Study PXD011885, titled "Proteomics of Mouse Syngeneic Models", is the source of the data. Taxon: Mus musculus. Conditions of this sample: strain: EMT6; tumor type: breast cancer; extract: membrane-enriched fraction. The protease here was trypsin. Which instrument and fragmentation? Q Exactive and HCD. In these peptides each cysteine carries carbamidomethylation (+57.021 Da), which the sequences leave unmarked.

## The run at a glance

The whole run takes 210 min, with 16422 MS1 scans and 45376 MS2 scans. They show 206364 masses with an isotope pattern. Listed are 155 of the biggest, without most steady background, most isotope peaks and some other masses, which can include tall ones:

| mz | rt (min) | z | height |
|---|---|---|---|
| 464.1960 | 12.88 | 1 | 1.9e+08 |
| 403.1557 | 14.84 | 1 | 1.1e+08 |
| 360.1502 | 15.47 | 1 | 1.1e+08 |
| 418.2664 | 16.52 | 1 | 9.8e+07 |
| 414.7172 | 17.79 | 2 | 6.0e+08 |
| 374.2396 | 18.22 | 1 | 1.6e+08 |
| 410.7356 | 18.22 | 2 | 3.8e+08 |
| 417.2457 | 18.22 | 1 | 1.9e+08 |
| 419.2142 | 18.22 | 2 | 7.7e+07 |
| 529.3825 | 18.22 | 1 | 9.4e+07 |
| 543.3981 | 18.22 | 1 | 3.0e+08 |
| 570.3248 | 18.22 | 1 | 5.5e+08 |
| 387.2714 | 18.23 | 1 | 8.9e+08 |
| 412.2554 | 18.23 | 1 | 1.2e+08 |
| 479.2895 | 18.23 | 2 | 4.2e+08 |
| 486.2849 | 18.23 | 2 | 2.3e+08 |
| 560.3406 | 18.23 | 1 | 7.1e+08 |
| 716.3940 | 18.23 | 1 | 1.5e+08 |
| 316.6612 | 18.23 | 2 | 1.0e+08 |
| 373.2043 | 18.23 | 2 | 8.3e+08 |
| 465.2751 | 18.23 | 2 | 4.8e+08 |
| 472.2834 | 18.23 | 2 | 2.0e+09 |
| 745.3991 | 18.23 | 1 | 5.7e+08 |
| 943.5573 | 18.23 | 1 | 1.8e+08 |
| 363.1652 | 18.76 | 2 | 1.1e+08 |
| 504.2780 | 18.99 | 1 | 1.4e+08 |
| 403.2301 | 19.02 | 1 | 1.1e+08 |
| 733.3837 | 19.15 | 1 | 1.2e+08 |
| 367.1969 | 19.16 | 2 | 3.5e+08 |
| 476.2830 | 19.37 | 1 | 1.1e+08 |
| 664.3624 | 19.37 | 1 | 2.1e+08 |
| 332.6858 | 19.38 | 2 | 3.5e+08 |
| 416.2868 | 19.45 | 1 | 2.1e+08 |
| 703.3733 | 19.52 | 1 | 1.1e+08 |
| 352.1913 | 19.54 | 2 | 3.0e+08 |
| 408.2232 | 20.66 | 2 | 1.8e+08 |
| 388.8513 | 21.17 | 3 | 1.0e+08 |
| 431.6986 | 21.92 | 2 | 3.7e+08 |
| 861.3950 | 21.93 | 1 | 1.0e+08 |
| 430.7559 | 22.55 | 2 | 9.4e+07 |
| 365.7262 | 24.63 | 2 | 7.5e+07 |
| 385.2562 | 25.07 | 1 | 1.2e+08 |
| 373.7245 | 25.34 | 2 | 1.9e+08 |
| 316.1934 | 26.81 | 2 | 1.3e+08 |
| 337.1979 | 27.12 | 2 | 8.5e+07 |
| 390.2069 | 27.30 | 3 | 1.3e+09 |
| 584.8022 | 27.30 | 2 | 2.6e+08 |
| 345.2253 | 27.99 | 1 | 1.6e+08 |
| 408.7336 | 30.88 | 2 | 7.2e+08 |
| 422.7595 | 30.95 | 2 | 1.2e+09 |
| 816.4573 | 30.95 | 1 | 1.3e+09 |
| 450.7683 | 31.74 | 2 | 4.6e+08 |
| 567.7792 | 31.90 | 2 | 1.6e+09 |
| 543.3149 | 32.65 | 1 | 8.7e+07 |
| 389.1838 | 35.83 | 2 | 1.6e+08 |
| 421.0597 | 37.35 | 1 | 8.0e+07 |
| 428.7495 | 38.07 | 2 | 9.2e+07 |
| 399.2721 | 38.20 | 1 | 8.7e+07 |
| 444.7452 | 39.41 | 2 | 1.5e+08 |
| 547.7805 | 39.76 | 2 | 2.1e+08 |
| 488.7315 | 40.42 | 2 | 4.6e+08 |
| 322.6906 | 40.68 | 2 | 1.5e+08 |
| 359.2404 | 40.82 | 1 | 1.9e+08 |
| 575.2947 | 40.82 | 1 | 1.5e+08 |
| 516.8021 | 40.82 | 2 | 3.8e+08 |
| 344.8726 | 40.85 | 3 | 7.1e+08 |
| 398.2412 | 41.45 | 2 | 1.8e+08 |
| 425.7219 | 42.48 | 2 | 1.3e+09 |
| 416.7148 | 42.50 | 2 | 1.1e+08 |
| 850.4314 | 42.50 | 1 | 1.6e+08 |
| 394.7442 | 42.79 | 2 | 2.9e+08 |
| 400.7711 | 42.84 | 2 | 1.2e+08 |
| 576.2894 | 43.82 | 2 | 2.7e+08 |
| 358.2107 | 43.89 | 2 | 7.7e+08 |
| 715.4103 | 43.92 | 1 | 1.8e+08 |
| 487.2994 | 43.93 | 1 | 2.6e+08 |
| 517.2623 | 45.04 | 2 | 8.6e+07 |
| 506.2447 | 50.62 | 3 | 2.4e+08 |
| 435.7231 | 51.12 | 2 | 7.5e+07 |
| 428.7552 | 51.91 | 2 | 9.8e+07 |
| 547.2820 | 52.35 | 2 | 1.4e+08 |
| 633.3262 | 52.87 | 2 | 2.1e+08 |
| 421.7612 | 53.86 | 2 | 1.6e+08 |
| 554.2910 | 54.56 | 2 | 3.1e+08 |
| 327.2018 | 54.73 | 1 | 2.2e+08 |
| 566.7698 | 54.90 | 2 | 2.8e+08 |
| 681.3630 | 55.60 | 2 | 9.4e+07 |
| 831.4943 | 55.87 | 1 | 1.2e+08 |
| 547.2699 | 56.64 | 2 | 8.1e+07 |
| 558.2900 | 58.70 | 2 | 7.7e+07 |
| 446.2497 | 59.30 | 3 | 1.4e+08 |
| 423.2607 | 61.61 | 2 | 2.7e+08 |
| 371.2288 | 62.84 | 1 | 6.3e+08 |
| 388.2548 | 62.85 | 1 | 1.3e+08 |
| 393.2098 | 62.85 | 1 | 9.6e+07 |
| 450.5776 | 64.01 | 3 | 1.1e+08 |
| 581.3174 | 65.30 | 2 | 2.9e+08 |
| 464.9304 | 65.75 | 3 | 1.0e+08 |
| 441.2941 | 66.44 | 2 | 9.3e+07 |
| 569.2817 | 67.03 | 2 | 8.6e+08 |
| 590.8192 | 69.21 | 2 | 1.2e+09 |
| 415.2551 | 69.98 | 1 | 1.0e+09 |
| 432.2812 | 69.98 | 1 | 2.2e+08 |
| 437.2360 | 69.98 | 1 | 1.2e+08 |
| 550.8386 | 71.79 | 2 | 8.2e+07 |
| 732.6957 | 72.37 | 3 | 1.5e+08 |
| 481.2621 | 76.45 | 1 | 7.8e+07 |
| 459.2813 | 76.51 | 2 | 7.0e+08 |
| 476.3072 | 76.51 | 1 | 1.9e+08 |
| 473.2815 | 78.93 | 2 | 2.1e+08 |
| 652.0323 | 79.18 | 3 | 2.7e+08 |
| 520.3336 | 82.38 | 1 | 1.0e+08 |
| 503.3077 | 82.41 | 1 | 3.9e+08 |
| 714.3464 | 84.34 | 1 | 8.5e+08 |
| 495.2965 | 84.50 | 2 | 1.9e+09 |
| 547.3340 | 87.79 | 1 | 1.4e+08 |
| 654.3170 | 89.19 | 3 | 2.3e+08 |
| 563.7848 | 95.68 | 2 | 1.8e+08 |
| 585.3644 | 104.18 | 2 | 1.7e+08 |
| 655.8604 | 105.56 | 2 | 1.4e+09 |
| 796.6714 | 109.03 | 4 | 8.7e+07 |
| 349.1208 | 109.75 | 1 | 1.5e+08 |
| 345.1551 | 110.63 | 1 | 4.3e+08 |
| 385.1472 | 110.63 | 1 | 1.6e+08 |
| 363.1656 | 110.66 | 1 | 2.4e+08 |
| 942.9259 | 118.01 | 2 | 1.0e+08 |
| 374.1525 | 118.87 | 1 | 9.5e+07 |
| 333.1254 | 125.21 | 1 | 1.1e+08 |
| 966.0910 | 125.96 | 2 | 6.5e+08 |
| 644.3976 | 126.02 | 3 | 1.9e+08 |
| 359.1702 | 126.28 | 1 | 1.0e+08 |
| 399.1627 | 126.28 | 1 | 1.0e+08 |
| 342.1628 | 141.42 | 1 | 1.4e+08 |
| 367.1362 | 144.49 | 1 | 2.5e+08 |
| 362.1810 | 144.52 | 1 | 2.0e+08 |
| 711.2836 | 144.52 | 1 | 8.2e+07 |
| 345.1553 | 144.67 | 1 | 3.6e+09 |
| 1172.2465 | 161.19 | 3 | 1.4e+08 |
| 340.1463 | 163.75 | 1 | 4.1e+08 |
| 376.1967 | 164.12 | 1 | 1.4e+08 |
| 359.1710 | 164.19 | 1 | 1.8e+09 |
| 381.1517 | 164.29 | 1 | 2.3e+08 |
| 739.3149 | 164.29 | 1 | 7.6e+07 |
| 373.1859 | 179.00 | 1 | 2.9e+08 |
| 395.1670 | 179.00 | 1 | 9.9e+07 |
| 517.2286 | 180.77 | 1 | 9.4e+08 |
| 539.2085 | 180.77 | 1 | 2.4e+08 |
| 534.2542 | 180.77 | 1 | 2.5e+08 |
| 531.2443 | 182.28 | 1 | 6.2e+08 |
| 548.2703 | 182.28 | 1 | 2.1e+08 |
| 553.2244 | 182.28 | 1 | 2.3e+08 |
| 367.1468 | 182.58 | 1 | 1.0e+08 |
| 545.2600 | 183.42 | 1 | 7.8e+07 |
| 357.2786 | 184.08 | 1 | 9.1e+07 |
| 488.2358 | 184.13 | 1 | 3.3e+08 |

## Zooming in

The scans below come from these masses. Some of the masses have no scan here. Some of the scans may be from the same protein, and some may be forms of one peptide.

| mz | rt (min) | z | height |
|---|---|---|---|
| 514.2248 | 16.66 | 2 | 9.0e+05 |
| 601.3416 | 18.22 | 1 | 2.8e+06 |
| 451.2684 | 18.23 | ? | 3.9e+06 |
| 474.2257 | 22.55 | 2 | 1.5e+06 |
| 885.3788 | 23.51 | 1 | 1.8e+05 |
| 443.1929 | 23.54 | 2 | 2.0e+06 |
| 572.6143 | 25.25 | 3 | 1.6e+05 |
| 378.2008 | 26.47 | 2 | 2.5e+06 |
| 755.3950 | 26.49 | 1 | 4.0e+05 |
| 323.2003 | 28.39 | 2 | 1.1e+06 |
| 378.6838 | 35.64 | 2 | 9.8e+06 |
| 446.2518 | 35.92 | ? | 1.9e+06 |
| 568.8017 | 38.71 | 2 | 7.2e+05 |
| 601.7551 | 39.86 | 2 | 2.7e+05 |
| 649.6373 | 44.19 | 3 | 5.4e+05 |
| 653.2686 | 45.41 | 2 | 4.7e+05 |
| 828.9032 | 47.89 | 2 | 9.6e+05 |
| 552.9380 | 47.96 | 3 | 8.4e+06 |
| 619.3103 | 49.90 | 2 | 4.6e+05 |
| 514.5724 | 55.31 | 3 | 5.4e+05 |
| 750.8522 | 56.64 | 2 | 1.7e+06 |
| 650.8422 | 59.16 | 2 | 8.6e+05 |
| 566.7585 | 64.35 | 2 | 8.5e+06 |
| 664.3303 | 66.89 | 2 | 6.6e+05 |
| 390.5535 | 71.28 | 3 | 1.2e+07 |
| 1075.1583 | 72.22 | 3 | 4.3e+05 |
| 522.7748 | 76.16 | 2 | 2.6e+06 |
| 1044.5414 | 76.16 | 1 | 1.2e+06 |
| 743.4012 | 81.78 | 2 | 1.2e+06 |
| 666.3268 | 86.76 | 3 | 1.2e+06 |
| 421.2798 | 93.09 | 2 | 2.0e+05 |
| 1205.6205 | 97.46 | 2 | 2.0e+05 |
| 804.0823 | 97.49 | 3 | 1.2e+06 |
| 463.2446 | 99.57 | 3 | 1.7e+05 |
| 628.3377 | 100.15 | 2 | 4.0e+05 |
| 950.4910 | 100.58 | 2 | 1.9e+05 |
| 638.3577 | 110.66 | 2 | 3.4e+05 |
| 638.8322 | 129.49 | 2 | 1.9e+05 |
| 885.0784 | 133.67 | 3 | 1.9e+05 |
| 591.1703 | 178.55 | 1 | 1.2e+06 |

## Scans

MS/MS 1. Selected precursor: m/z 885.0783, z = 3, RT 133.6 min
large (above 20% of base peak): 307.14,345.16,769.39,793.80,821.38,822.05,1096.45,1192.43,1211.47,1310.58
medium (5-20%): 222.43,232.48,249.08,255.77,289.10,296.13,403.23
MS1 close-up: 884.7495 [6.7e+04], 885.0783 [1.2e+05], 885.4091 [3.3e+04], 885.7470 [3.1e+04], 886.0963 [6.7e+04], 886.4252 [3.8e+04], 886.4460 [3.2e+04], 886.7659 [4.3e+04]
Ions assigned: y10 = 1211.47, y9 = 1096.45, y2 = 307.14, b8-H2O = 769.39, y7 = 821.38
Best candidate: LSGMLDGLVNVGWVDCDAQDSLCK as its M+1 isotope
Posterior probability: 60%
Alternative assignments: nothing close

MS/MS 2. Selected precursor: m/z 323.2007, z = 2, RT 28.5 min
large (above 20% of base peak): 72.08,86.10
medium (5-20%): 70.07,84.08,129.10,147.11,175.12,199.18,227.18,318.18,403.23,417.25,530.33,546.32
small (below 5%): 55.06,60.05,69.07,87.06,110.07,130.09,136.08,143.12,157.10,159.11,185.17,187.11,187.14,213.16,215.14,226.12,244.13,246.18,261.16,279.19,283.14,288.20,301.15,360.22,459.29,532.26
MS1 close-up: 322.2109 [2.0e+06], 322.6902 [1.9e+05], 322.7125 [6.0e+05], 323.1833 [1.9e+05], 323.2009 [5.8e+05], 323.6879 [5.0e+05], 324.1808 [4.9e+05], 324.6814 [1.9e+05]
Ions assigned: Imm-V = 72.08, y1-H2O = 129.10, y1 = 147.11, Imm-K-NH3 = 84.08, y1-NH3 = 130.09, b4 = 301.15, b4-H2O = 283.14, y2 = 246.18
Best candidate: TGAAVVK
Posterior probability: 90%
Alternative assignments: nothing close

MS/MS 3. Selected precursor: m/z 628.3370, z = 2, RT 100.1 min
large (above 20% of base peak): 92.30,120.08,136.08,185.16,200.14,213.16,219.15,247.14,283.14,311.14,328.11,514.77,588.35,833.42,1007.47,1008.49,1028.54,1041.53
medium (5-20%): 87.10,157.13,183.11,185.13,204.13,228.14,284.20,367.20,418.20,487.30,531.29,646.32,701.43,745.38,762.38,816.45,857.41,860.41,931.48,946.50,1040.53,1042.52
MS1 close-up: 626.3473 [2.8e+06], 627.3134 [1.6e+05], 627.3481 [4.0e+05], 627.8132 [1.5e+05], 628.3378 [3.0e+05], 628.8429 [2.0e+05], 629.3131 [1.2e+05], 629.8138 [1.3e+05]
Ions assigned: a2 = 200.14, y10 = 1028.54, y6 = 588.35, y10++ = 514.77, PDD internal = 328.11, y9 = 931.48, y8 = 816.45, y7 = 701.43, y5 = 487.30, b2 = 228.14
Best candidate: NLPDDITAALGR
Posterior probability: 99%
Alternative assignments: nothing close
Another precursor seems to contribute: VFFDVDIGGER/2 at m/z 627.31, with b2 = 247.14, y4 = 418.20, y5 = 531.29, y6 = 646.32, y7 = 745.38, y8 = 860.41, y9 = 1007.47

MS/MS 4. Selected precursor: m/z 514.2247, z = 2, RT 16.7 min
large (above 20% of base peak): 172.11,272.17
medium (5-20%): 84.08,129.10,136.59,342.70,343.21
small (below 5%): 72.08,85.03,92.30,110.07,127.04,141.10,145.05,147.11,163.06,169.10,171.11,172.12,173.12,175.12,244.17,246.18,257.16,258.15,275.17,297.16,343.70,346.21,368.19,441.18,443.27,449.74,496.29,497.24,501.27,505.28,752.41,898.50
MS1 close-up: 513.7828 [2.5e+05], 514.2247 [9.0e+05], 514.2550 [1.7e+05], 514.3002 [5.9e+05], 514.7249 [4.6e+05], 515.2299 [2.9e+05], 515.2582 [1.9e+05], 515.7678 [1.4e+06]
Ions assigned: nothing assigned
Best candidate: not identified

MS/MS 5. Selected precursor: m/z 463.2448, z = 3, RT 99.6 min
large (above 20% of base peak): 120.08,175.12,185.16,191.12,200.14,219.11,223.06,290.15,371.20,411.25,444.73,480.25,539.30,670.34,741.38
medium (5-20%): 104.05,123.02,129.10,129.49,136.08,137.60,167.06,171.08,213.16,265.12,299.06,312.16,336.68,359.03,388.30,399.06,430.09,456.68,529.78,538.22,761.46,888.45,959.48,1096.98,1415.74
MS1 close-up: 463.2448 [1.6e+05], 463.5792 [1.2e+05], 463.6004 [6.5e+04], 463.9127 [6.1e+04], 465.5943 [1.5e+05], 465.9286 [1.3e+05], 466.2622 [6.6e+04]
Ions assigned: y6 = 741.38, Imm-F = 120.08, y5 = 670.34, y8++ = 480.25, AF-CO internal = 191.12, AF internal = 219.11, y3 = 411.25, y7++ = 444.73, y6++ = 371.20, y4 = 539.30, AFA internal = 290.15, LV-CO internal = 185.16, y1 = 175.12, y8 = 959.48, y7 = 888.45, b3-H2O = 312.16, Imm-M = 104.05, LV internal = 213.16, y9++ = 529.78, y2++ = 137.60
Best candidate: ESLVAFAMQHVR
Posterior probability: 99%
Alternative assignments: nothing close

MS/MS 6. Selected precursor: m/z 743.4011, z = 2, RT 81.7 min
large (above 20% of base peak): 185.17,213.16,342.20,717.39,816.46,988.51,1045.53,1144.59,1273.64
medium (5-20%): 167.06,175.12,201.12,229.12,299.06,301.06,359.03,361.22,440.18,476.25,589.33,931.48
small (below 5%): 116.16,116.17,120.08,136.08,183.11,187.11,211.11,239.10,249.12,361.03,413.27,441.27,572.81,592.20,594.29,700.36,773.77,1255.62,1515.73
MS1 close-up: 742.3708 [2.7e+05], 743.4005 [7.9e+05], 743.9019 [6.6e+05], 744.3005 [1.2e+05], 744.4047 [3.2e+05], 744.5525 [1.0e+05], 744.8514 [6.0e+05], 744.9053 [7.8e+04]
Ions assigned: nothing assigned
Best candidate: unassigned

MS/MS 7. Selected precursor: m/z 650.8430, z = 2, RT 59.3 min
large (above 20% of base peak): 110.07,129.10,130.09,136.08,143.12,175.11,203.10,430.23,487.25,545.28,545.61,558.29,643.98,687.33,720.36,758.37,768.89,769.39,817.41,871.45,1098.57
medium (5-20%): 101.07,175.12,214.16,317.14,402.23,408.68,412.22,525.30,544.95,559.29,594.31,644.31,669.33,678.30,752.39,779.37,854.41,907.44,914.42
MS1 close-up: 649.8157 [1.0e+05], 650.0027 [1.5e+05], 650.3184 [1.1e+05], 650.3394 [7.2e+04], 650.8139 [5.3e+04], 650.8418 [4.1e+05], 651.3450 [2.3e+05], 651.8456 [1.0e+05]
Ions assigned: y7 = 758.37, y4 = 487.25, y8 = 871.45, y5 = 558.29, y11 = 1098.57, y1-H2O = 129.10, a2 = 175.11, y1-NH3 = 130.09, b2 = 203.10, y6 = 687.33, b5 = 430.23, b4 = 317.14, b5-H2O = 412.22, a5 = 402.23, y6-H2O = 669.33, b6-H2O = 525.30, y8-NH3 = 854.41
Best candidate: TTGGLLAEAPNEK
Posterior probability: 99%
Alternative assignments: nothing close

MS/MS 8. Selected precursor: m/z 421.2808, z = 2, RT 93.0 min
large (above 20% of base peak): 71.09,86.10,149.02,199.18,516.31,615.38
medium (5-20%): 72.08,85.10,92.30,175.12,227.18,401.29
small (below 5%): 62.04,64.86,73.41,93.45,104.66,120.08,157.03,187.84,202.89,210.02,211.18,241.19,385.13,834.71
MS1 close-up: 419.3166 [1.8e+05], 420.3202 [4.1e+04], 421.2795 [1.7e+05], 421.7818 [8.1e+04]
Ions assigned: Imm-L/I = 86.10, y5 = 615.38, a2 = 199.18, y4 = 516.31, b2 = 227.18, y3 = 401.29, Imm-V = 72.08, y1 = 175.12
Best candidate: LLVDLIR
Posterior probability: 85%
Alternative assignments: nothing close

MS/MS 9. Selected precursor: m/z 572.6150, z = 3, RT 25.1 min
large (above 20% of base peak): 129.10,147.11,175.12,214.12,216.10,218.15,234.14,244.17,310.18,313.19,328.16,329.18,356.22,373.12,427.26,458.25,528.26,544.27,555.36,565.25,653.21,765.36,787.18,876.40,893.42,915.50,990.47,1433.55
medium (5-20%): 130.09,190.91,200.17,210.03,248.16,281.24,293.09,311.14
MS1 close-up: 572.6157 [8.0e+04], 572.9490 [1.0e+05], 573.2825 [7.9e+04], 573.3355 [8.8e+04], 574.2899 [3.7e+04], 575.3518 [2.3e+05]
Ions assigned: b2++ = 129.10, y7 = 765.36, y1 = 147.11, y10++ = 544.27, y9 = 990.47, y2 = 234.14, y5 = 565.25, PDC internal = 373.12, y8-NH3 = 876.40, y8 = 893.42, QTV internal = 329.18, y1-NH3 = 130.09
Best candidate: KKPDCPPQTVDSESK
Posterior probability: 99%
Alternative assignments: nothing close

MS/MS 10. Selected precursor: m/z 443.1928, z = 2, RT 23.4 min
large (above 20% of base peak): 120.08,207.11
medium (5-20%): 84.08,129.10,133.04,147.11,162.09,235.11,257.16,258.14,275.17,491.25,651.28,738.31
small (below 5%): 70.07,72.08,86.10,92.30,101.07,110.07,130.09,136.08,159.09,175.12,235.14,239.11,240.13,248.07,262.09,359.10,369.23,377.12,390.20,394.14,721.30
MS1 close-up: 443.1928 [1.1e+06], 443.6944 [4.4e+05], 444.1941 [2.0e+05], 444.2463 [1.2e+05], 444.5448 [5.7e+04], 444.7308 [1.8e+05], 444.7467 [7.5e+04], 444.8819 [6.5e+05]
Ions assigned: Imm-F = 120.08, a2 = 207.11, y6 = 738.31, y5 = 651.28, y2-NH3 = 258.14, y2 = 275.17, y1-H2O = 129.10, Imm-C(cam) = 133.04, y1 = 147.11, b2 = 235.11, y4 = 491.25, Imm-K-NH3 = 84.08, y2-H2O = 257.16, y1-NH3 = 130.09, y3 = 390.20, SC internal = 248.07, Imm-Q = 101.07, CT internal = 262.09
Best candidate: FSCTDQK
Posterior probability: 99%
Alternative assignments: nothing close

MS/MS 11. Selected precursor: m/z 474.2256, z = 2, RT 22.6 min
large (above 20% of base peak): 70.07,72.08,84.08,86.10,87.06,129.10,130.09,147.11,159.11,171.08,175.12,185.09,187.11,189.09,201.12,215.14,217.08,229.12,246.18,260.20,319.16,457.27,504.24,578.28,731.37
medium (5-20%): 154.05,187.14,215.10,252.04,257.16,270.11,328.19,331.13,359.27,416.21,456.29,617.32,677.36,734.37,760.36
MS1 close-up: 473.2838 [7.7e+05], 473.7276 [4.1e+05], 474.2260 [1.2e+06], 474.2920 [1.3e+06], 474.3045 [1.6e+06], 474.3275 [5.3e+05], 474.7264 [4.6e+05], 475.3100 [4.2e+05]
Ions assigned: y1 = 147.11, a2 = 189.09, y1-H2O = 129.10, y5 = 504.24, b2 = 217.08, y7 = 731.37, Imm-L/I = 86.10, y1-NH3 = 130.09, Imm-K-NH3 = 84.08, Imm-N = 87.06, y3 = 319.16, y6 = 617.32, b3 = 331.13
Best candidate: SENLGQGDK
Posterior probability: 99%
Alternative assignments: nothing close

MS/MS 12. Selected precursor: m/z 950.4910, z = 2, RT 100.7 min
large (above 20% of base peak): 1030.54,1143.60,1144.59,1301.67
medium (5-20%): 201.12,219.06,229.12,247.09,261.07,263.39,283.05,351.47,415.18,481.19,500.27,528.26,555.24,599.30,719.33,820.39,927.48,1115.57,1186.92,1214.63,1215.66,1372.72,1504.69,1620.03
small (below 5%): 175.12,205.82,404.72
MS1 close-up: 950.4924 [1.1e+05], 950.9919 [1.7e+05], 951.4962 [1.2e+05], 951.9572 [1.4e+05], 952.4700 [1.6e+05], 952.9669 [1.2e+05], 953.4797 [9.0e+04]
Ions assigned: y12 = 1143.60, y14 = 1301.67, y15 = 1372.72, y9 = 820.39, y8 = 719.33, y13 = 1214.63, b4 = 415.18, b6 = 599.30, a2 = 201.12, b5 = 528.26, b2 = 229.12
Best candidate: DLEGLASAPIITGSQADGGK
Posterior probability: 90%
Alternative assignments: nothing close

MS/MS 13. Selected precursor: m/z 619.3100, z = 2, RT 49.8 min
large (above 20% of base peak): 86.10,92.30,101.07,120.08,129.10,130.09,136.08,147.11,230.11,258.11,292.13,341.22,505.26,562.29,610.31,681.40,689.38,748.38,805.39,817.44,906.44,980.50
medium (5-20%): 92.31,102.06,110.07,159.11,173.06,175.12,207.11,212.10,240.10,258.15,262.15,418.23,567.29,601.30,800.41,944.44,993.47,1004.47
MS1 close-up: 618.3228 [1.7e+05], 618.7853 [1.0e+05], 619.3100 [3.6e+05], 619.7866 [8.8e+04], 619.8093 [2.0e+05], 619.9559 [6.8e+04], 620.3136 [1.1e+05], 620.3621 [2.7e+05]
Ions assigned: Imm-Y = 136.08, y7 = 689.38, precursor-H2O++ = 610.31, Imm-L/I = 86.10, y5 = 505.26, y9 = 980.50, y1 = 147.11, YQ internal = 292.13, y1-NH3 = 130.09, y1-H2O = 129.10, a1 = 101.07, a2 = 230.11, b2 = 258.11, y8 = 817.44, y2-H2O = 258.15, b2-H2O = 240.10, y8-NH3 = 800.41, Imm-E = 102.06, b9-H2O = 944.44, y4 = 418.23
Best candidate: QEYQALSAAEK
Posterior probability: 99%
Alternative assignments: nothing close
Another precursor seems to contribute: GDASTGWNSVSR/2 at m/z 618.79, with b2 = 173.06, y1 = 175.12, y2 = 262.15, y5 = 562.29, y6 = 748.38, y7 = 805.39, y8 = 906.44, y9 = 993.47

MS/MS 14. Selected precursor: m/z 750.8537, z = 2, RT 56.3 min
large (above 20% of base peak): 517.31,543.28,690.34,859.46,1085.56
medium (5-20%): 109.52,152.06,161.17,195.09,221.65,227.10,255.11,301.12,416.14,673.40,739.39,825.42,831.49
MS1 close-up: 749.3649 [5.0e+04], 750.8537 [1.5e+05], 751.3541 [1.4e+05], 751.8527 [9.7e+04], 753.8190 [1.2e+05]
Ions assigned: y10 = 1085.56, y10++ = 543.28, y8 = 859.46, y4 = 517.31, y6 = 673.40, b5 = 416.14, PE internal = 227.10, b4 = 301.12
Best candidate: GDGADPEGEGVTLQR
Posterior probability: 90%
Alternative assignments: nothing close

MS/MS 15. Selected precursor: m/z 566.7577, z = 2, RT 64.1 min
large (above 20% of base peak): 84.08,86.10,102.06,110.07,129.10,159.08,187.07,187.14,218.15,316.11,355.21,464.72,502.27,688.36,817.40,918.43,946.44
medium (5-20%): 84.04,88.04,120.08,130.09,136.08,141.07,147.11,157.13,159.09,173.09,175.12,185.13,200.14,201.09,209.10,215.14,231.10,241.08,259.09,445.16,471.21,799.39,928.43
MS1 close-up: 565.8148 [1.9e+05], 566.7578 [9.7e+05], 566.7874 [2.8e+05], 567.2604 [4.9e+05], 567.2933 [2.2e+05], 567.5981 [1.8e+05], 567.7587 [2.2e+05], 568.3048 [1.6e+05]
Ions assigned: a2 = 159.08, b2 = 187.07, y5 = 688.36, a1 = 102.06, y6 = 817.40, y1-H2O = 129.10, y7 = 946.44, y7-H2O++ = 464.72, b3 = 316.11, Imm-K-NH3 = 84.08, y1 = 147.11, EE internal = 259.09, Imm-E-H2O = 84.04, EE-H2O internal = 241.08, y6-H2O = 799.39, b4 = 445.16, y1-NH3 = 130.09, y7-H2O = 928.43, EE-CO internal = 231.10
Best candidate: EGEEQCPRK
Posterior probability: 95%
Alternative assignments: nothing close

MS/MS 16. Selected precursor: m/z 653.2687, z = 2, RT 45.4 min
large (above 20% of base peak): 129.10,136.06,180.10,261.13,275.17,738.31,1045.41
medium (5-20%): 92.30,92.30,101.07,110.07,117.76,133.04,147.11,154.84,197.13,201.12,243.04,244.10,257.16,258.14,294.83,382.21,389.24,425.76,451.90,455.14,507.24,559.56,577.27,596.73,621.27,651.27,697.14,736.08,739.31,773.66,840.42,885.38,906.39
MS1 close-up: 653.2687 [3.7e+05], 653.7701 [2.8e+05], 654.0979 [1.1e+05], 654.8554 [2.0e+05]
Against scan 10, this peptide measures about 420.15 Da heavier. The peaks in common include that scan's y1, y2, y5 and y6.
Ions assigned: y8 = 1045.41, b2 = 261.13, y2 = 275.17, y1-H2O = 129.10, y6 = 738.31, b2-CH4SO = 197.13, y2-NH3 = 258.14, y7 = 885.38, y1 = 147.11, y5 = 651.27, y9++ = 596.73, Imm-Q = 101.07, precursor-CH4SO++ = 621.27, Imm-C(cam) = 133.04, y2-H2O = 257.16, M(ox)CF internal = 455.14
Best candidate: LM(ox)CFSCTDQK
Posterior probability: 99%
Alternative assignments: nothing close

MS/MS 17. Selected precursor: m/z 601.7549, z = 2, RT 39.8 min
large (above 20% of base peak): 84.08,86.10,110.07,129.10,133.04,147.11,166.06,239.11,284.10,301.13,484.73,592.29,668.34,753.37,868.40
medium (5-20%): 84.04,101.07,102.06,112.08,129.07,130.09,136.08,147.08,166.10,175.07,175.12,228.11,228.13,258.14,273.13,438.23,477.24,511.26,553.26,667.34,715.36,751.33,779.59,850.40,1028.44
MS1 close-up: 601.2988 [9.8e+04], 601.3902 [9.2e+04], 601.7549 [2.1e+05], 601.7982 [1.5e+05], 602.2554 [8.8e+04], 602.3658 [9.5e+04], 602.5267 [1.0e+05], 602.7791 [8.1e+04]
Ions assigned: Imm-C(cam) = 133.04, y1-H2O = 129.10, y1 = 147.11, Imm-L/I = 86.10, Imm-K-NH3 = 84.08, y6 = 753.37, y7 = 868.40, Imm-Y = 136.08, y4 = 553.26, y7-H2O = 850.40, a2 = 147.08, y1-NH3 = 130.09, Imm-Q = 101.07, y2-NH3 = 258.14, Imm-Q-NH3 = 84.04, y3 = 438.23, y8 = 1028.44, b2 = 175.07
Best candidate: SSCDSLDYQK
Posterior probability: 99%
Alternative assignments: nothing close

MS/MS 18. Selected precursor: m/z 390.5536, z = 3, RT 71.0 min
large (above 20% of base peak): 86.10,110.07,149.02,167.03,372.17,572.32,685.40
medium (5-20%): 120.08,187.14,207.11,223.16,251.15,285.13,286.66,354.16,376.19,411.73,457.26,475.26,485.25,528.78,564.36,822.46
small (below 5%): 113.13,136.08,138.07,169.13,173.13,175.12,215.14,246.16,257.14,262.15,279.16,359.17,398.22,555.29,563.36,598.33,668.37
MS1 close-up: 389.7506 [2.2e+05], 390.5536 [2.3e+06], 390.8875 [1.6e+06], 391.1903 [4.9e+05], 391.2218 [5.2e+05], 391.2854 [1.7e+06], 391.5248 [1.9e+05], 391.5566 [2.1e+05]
Ions assigned: Imm-L/I = 86.10, y6 = 572.32, Imm-H = 110.07, y7 = 685.40, IH internal = 251.15, b4 = 485.25, Imm-F = 120.08, IH-CO internal = 223.16, y5-H2O = 457.26, y5 = 475.26, y6++ = 286.66, b3 = 398.22, y6-NH3 = 555.29, y1 = 175.12, y2 = 246.16, b5 = 598.33, y7-NH3 = 668.37
Best candidate: FIHSLPSAAAR
Posterior probability: 50%
Alternative assignments: FIHSPLSAAAR (prob. 25%)
These differ by one swap of neighbours.

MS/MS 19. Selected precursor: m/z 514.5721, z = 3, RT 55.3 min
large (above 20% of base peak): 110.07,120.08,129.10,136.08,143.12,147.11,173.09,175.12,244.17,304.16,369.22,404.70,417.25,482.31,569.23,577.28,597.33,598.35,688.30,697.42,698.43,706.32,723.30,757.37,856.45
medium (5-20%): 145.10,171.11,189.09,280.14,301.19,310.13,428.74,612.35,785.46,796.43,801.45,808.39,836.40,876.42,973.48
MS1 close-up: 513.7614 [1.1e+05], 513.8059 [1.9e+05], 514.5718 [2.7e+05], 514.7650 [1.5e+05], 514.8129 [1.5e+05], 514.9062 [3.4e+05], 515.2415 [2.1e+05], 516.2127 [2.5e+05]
Ions assigned: y5 = 706.32, y4 = 577.28, b7 = 723.30, b5 = 569.23, GI-CO internal = 143.12, y1 = 175.12, y3 = 417.25, y5-H2O = 688.30, y2 = 304.16, Imm-H = 110.07, y8 = 973.48, y4-H2O++ = 280.14, b8 = 836.40, GI internal = 171.11, y7 = 876.42, a8 = 808.39, a2 = 189.09
Best candidate: SENHTPGIECLER
Posterior probability: 99%
Alternative assignments: nothing close

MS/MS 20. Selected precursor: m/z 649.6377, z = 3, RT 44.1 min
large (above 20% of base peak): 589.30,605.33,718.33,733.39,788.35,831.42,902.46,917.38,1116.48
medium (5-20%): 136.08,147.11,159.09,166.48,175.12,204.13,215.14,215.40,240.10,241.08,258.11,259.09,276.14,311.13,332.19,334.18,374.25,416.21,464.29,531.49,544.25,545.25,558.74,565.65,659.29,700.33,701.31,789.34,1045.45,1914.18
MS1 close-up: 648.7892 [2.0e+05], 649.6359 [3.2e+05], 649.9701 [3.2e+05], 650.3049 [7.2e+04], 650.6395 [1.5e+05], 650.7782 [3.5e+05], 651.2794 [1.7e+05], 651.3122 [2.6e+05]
Ions assigned: y6 = 718.33, y7 = 831.42, y5 = 589.30, b7 = 788.35, y8 = 902.46, b10 = 1116.48, b8 = 917.38, y3 = 332.19, EQ-H2O internal = 240.10, EQ internal = 258.11, y6-H2O = 700.33, b9 = 1045.45, EE-H2O internal = 241.08, b6 = 659.29, y7++ = 416.21, y6-NH3 = 701.31, b10++ = 558.74, EE internal = 259.09, y1 = 147.11
Best candidate: KEENSAEEQALEEQNAK
Posterior probability: 99%
Alternative assignments: nothing close

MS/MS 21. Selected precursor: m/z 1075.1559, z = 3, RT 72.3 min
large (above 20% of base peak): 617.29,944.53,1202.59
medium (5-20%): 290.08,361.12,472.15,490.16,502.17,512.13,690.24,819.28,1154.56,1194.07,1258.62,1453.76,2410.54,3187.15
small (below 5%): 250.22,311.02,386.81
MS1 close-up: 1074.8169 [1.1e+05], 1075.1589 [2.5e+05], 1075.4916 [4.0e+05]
Ions assigned: y22++ = 1202.59, y5 = 617.29, b4 = 490.16, y22-NH3++ = 1194.07, b2 = 290.08, b7 = 819.28, b3 = 361.12, b6 = 690.24, b4-H2O = 472.15
Best candidate: CEAEEAEPPAATQPQTSETQISHLPESER as its M+1 isotope
Posterior probability: 60%
Alternative assignments: nothing close

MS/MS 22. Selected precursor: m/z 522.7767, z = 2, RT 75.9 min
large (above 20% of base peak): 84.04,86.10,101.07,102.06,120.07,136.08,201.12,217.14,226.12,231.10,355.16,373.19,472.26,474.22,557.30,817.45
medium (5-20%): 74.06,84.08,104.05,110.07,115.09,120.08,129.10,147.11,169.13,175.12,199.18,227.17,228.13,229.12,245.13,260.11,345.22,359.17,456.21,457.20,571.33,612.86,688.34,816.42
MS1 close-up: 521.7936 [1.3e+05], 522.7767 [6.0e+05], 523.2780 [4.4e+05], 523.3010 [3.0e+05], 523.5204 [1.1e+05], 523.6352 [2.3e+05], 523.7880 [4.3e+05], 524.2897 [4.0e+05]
Ions assigned: Imm-L/I = 86.10, y4 = 474.22, b3 = 373.19, Imm-Q = 101.07, PQE internal = 355.16, b4 = 472.26, y1 = 120.07, Imm-E-H2O = 84.04, y1-H2O = 102.06, y2-H2O = 231.10, a2 = 217.14, b5 = 571.33, Imm-M = 104.05, MQV internal = 359.17, y4-H2O = 456.21, Imm-T = 74.06, b2 = 245.13, y4-NH3 = 457.20
Best candidate: LMQVVPQET
Posterior probability: 99%
Alternative assignments: nothing close

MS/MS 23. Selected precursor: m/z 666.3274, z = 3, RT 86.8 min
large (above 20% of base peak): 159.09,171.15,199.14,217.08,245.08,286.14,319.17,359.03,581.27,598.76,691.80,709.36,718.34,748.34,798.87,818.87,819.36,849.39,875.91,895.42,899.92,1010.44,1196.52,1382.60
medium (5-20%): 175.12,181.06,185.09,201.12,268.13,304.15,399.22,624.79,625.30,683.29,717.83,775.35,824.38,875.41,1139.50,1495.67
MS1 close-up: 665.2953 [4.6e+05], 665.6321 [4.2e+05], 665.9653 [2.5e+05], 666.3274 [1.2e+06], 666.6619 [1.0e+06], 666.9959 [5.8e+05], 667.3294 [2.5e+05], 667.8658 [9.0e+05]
Ions assigned: a2 = 171.15, y16++ = 899.92, y12++ = 691.80, y11 = 1196.52, y3 = 319.17, y12 = 1382.60, b2 = 199.14, y11++ = 598.76, y13++ = 748.34, y14++ = 798.87, y6 = 709.36, ED internal = 245.08, TTT-H2O internal = 286.14, y15++ = 849.39, Imm-W = 159.09, ED-CO internal = 217.08, y5 = 581.27, y9 = 1010.44, y8 = 895.42, y12-NH3++ = 683.29, y7 = 824.38, TTT internal = 304.15, y10 = 1139.50, y1 = 175.12, VT internal = 201.12, y13 = 1495.67
Best candidate: VVTTTLWGEDADKFDGSR
Posterior probability: 99%
Alternative assignments: nothing close

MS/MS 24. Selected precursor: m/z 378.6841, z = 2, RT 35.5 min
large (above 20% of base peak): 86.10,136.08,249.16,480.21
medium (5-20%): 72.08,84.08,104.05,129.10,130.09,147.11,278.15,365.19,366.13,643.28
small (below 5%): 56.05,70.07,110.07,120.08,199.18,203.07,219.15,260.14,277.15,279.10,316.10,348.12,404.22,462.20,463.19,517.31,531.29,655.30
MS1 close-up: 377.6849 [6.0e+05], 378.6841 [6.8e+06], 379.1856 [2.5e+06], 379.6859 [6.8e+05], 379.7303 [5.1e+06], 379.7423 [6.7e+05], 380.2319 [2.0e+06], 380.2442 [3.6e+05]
Ions assigned: nothing assigned
Best candidate: not identified

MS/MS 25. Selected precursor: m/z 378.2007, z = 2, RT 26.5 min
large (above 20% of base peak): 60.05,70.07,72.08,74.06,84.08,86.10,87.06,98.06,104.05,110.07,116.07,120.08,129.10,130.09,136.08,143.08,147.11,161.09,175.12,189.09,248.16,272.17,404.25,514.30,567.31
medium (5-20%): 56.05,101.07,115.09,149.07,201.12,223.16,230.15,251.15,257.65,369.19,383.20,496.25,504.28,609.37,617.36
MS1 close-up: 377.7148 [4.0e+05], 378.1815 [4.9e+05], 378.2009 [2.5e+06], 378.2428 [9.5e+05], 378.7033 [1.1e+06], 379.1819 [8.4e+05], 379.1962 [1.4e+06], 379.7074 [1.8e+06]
Ions assigned: a2 = 161.09, y5 = 567.31, Imm-Y = 136.08, y1-H2O = 129.10, y1 = 147.11, y2 = 248.16, b2 = 189.09, a1 = 60.05, y4 = 404.25, Imm-K-NH3 = 84.08, Imm-V = 72.08, y1-NH3 = 130.09, Imm-T = 74.06, precursor-H2O++ = 369.19, y2-H2O = 230.15, VT internal = 201.12
Best candidate: STYGVTK
Posterior probability: 95%
Alternative assignments: nothing close

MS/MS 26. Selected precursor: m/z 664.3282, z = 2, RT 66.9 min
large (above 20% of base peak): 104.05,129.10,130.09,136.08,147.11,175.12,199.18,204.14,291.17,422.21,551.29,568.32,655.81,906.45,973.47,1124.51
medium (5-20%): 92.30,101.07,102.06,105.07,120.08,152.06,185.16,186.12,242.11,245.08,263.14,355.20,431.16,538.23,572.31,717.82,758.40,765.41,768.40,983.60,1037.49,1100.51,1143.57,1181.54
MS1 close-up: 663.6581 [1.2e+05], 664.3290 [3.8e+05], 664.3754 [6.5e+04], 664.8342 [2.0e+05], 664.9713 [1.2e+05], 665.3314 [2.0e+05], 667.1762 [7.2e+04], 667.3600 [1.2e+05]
Ions assigned: b7 = 906.45, Imm-Y = 136.08, y1-H2O = 129.10, y1 = 147.11, y2 = 204.14, y3 = 291.17, precursor-NH3++ = 655.81, Imm-M = 104.05, b9 = 1124.51, y4 = 422.21, y1-NH3 = 130.09, b10 = 1181.54, b8 = 1037.49, y2-H2O = 186.12
Best candidate: RNIYLMDMSGK
Posterior probability: 90%
Alternative assignments: nothing close

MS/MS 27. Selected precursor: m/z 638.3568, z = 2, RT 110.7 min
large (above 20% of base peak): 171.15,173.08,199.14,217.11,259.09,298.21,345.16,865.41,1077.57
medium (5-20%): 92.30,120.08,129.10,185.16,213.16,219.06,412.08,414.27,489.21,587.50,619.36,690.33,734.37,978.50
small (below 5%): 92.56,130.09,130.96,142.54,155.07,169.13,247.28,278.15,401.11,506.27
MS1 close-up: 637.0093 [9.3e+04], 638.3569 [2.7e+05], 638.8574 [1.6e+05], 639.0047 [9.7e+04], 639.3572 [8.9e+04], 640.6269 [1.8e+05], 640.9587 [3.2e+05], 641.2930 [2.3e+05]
Ions assigned: b2 = 199.14, a2 = 171.15, y7 = 865.41, b3 = 298.21, y9 = 1077.57, y8 = 978.50, y6 = 734.37, y1-H2O = 129.10, VL-CO internal = 185.16, VL internal = 213.16, MDLE internal = 489.21, y5 = 619.36, y1-NH3 = 130.09, y4 = 506.27, y2 = 278.15
Best candidate: VVVLMDLEVMK
Posterior probability: 99%
Alternative assignments: nothing close

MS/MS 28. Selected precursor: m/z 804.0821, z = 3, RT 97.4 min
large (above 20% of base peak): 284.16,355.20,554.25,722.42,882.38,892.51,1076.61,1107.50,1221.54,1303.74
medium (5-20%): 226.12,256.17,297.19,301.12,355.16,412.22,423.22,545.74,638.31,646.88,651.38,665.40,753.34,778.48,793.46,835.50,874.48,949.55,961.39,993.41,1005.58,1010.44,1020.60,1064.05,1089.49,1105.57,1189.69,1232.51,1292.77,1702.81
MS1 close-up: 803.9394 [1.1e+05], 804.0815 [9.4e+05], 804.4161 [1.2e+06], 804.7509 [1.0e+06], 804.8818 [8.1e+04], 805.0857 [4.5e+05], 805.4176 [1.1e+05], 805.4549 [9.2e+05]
Ions assigned: y9 = 1107.50, y9++ = 554.25, b3 = 284.16, b12 = 1076.61, y7 = 882.38, b4 = 355.20, b14 = 1303.74, y10 = 1221.54, a3 = 256.17, y5 = 638.31, y6 = 753.34, PQ internal = 226.12, b11 = 1005.58, y8 = 1010.44, y8-NH3 = 993.41, b5 = 412.22, y15 = 1702.81, PAK internal = 297.19, y9-NH3++ = 545.74, b13 = 1189.69, y3 = 423.22, y9-H2O = 1089.49, PQE internal = 355.16, y20++ = 1064.05, b10-H2O = 874.48
Best candidate: (ac)-AGLAGPAKPSLALNPQEDSQFEK
Posterior probability: 99%
Alternative assignments: nothing close

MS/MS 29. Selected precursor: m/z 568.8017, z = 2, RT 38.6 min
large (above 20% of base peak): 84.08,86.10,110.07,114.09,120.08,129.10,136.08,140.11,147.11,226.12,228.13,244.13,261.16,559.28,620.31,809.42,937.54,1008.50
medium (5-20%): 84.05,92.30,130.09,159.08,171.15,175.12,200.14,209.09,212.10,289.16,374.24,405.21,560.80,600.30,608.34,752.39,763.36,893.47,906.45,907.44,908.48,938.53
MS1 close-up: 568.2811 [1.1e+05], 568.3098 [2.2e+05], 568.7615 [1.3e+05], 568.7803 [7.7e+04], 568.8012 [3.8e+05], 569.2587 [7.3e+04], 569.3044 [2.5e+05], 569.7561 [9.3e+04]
Ions assigned: Imm-K-NH3 = 84.08, y1-H2O = 129.10, Imm-L/I = 86.10, Imm-Y = 136.08, y1 = 147.11, y2 = 261.16, b2 = 244.13, b2-H2O = 226.12, y9 = 1008.50, y1-NH3 = 130.09, b7 = 763.36, b6 = 600.30, y3 = 374.24, y5 = 608.34, y8 = 893.47
Best candidate: KDVDAAYLNK
Posterior probability: 99%
Alternative assignments: nothing close

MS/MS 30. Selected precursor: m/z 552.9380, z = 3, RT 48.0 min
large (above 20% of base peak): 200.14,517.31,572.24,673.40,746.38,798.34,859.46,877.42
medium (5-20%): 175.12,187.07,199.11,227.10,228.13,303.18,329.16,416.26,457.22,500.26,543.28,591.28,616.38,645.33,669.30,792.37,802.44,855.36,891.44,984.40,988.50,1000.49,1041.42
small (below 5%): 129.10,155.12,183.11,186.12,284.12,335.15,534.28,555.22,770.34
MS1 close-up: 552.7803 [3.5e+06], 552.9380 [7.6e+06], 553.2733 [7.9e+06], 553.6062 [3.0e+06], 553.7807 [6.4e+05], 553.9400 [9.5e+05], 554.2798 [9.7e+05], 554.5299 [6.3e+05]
Compared with scan 14, the neutral mass is about 156.10 Da heavier. Recurring here: that scan's y4, y6, y8 and y10++. Shifted by that mass: scan 14's b4 to 457.22 (b5 here), b5 to 572.24 (b6 here).
Ions assigned: b6 = 572.24, y6 = 673.40, y4 = 517.31, y8 = 859.46, b8 = 798.34, b9 = 855.36, b11 = 1041.42, PE internal = 227.10, y3 = 416.26, y5 = 616.38, y1 = 175.12, b7 = 669.30, y7 = 802.44, b5 = 457.22, AD internal = 187.07, y2 = 303.18, y10++ = 543.28, b3 = 329.16, PE-CO internal = 199.11, b10 = 984.40, y9 = 988.50, b7++ = 335.15, a8 = 770.34, b6-NH3 = 555.22, y10-H2O++ = 534.28, ADP internal = 284.12
Best candidate: RGDGADPEGEGVTLQR
Posterior probability: 99%
Alternative assignments: nothing close

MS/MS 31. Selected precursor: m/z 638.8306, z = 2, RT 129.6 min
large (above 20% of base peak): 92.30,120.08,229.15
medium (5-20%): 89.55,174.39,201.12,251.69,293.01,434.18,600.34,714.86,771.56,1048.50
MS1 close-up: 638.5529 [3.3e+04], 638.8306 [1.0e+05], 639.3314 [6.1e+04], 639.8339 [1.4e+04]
Ions assigned: y2 = 229.15, Imm-F = 120.08, b9 = 1048.50, b2 = 201.12
Best candidate: TVWFSVAPCLP
Posterior probability: 60%
Alternative assignments: nothing close

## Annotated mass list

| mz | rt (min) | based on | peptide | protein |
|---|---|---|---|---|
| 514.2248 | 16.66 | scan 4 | unlabelled | - |
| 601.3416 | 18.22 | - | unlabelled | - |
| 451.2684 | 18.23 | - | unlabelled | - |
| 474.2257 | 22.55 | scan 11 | SENLGQGDK | Rpa1 |
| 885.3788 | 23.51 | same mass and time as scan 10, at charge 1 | FSCTDQK | Ly6e |
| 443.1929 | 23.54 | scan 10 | FSCTDQK | Ly6e |
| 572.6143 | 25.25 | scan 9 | KKPDCPPQTVDSESK | Rsf1 |
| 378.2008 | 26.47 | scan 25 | STYGVTK | Hnrnpul2 |
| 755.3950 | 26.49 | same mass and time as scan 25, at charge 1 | STYGVTK | Hnrnpul2 |
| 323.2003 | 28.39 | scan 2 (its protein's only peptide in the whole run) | TGAAVVK | Nup210l (rests on one peptide) |
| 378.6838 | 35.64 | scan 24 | unlabelled | - |
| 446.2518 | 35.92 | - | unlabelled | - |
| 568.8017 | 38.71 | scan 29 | KDVDAAYLNK | - |
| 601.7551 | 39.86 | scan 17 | SSCDSLDYQK | Orc1 |
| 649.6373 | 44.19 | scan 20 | KEENSAEEQALEEQNAK | Utp3 |
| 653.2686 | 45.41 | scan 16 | LM(ox)CFSCTDQK | Ly6e |
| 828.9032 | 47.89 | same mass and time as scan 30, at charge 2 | RGDGADPEGEGVTLQR | Slc7a5 |
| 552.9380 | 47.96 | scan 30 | RGDGADPEGEGVTLQR | Slc7a5 |
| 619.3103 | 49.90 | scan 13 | QEYQALSAAEK | Mrps27 |
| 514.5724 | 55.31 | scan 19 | SENHTPGIECLER | Rsf1 |
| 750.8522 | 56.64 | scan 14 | GDGADPEGEGVTLQR | Slc7a5 |
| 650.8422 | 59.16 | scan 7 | TTGGLLAEAPNEK | Nop53 |
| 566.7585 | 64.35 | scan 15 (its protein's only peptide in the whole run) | EGEEQCPRK | Suox (rests on one peptide) |
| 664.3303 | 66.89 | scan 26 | RNIYLMDMSGK | Rpa1 |
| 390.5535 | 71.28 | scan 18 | FIHSLPSAAAR (only a guess) | - |
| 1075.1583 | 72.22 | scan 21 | CEAEEAEPPAATQPQTSETQISHLPESER as its M+1 isotope (uncertain) | a variant or close relative of Acin1, if the peptide is right |
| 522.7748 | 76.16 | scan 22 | LMQVVPQET | Slc7a5 |
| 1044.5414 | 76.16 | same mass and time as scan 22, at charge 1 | LMQVVPQET | Slc7a5 |
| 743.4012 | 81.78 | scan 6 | unlabelled | - |
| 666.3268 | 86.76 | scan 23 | VVTTTLWGEDADKFDGSR | Rpa1 |
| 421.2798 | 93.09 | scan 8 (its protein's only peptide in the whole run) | LLVDLIR | Nol9 (or a close relative) (rests on one peptide) |
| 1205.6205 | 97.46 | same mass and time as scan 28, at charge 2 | (ac)-AGLAGPAKPSLALNPQEDSQFEK | Nifk |
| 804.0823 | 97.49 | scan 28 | (ac)-AGLAGPAKPSLALNPQEDSQFEK | Nifk |
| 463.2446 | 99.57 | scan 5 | ESLVAFAMQHVR | Dnajc10 |
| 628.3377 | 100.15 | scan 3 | NLPDDITAALGR | Mlkl |
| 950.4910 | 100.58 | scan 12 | DLEGLASAPIITGSQADGGK | Mdc1 |
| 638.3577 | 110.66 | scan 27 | VVVLMDLEVMK | Rpa1 |
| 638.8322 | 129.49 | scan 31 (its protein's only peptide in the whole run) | TVWFSVAPCLP (uncertain) | Pramel13, if the peptide is right (rests on one peptide) |
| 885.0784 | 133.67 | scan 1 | LSGMLDGLVNVGWVDCDAQDSLCK as its M+1 isotope (uncertain) | Dnajc10, if the peptide is right |
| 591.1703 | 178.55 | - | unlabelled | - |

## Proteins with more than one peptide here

- Scans 9 and 19: 2 peptides of Remodeling and spacing factor 1 (Rsf1, E9PWW9). These scans cover residues 579-591 and 747-761 of its 1441 residues.
- Scans 10 and 16: 2 peptides of Lymphocyte antigen 6E (Ly6e, Q64253). These scans cover residues 27-36 of its 136 residues.
- Scans 11, 23, 26 and 27: 4 peptides of Replication protein A 70 kDa DNA-binding subunit (Rpa1, Q8VEE4). These scans cover residues 93-103, 353-381 and 459-467 of its 623 residues.
- Scans 14, 22 and 30: 3 peptides of Large neutral amino acids transporter small subunit 1 (Slc7a5, Q9Z127). These scans cover residues 34-49 and 504-512 of its 512 residues.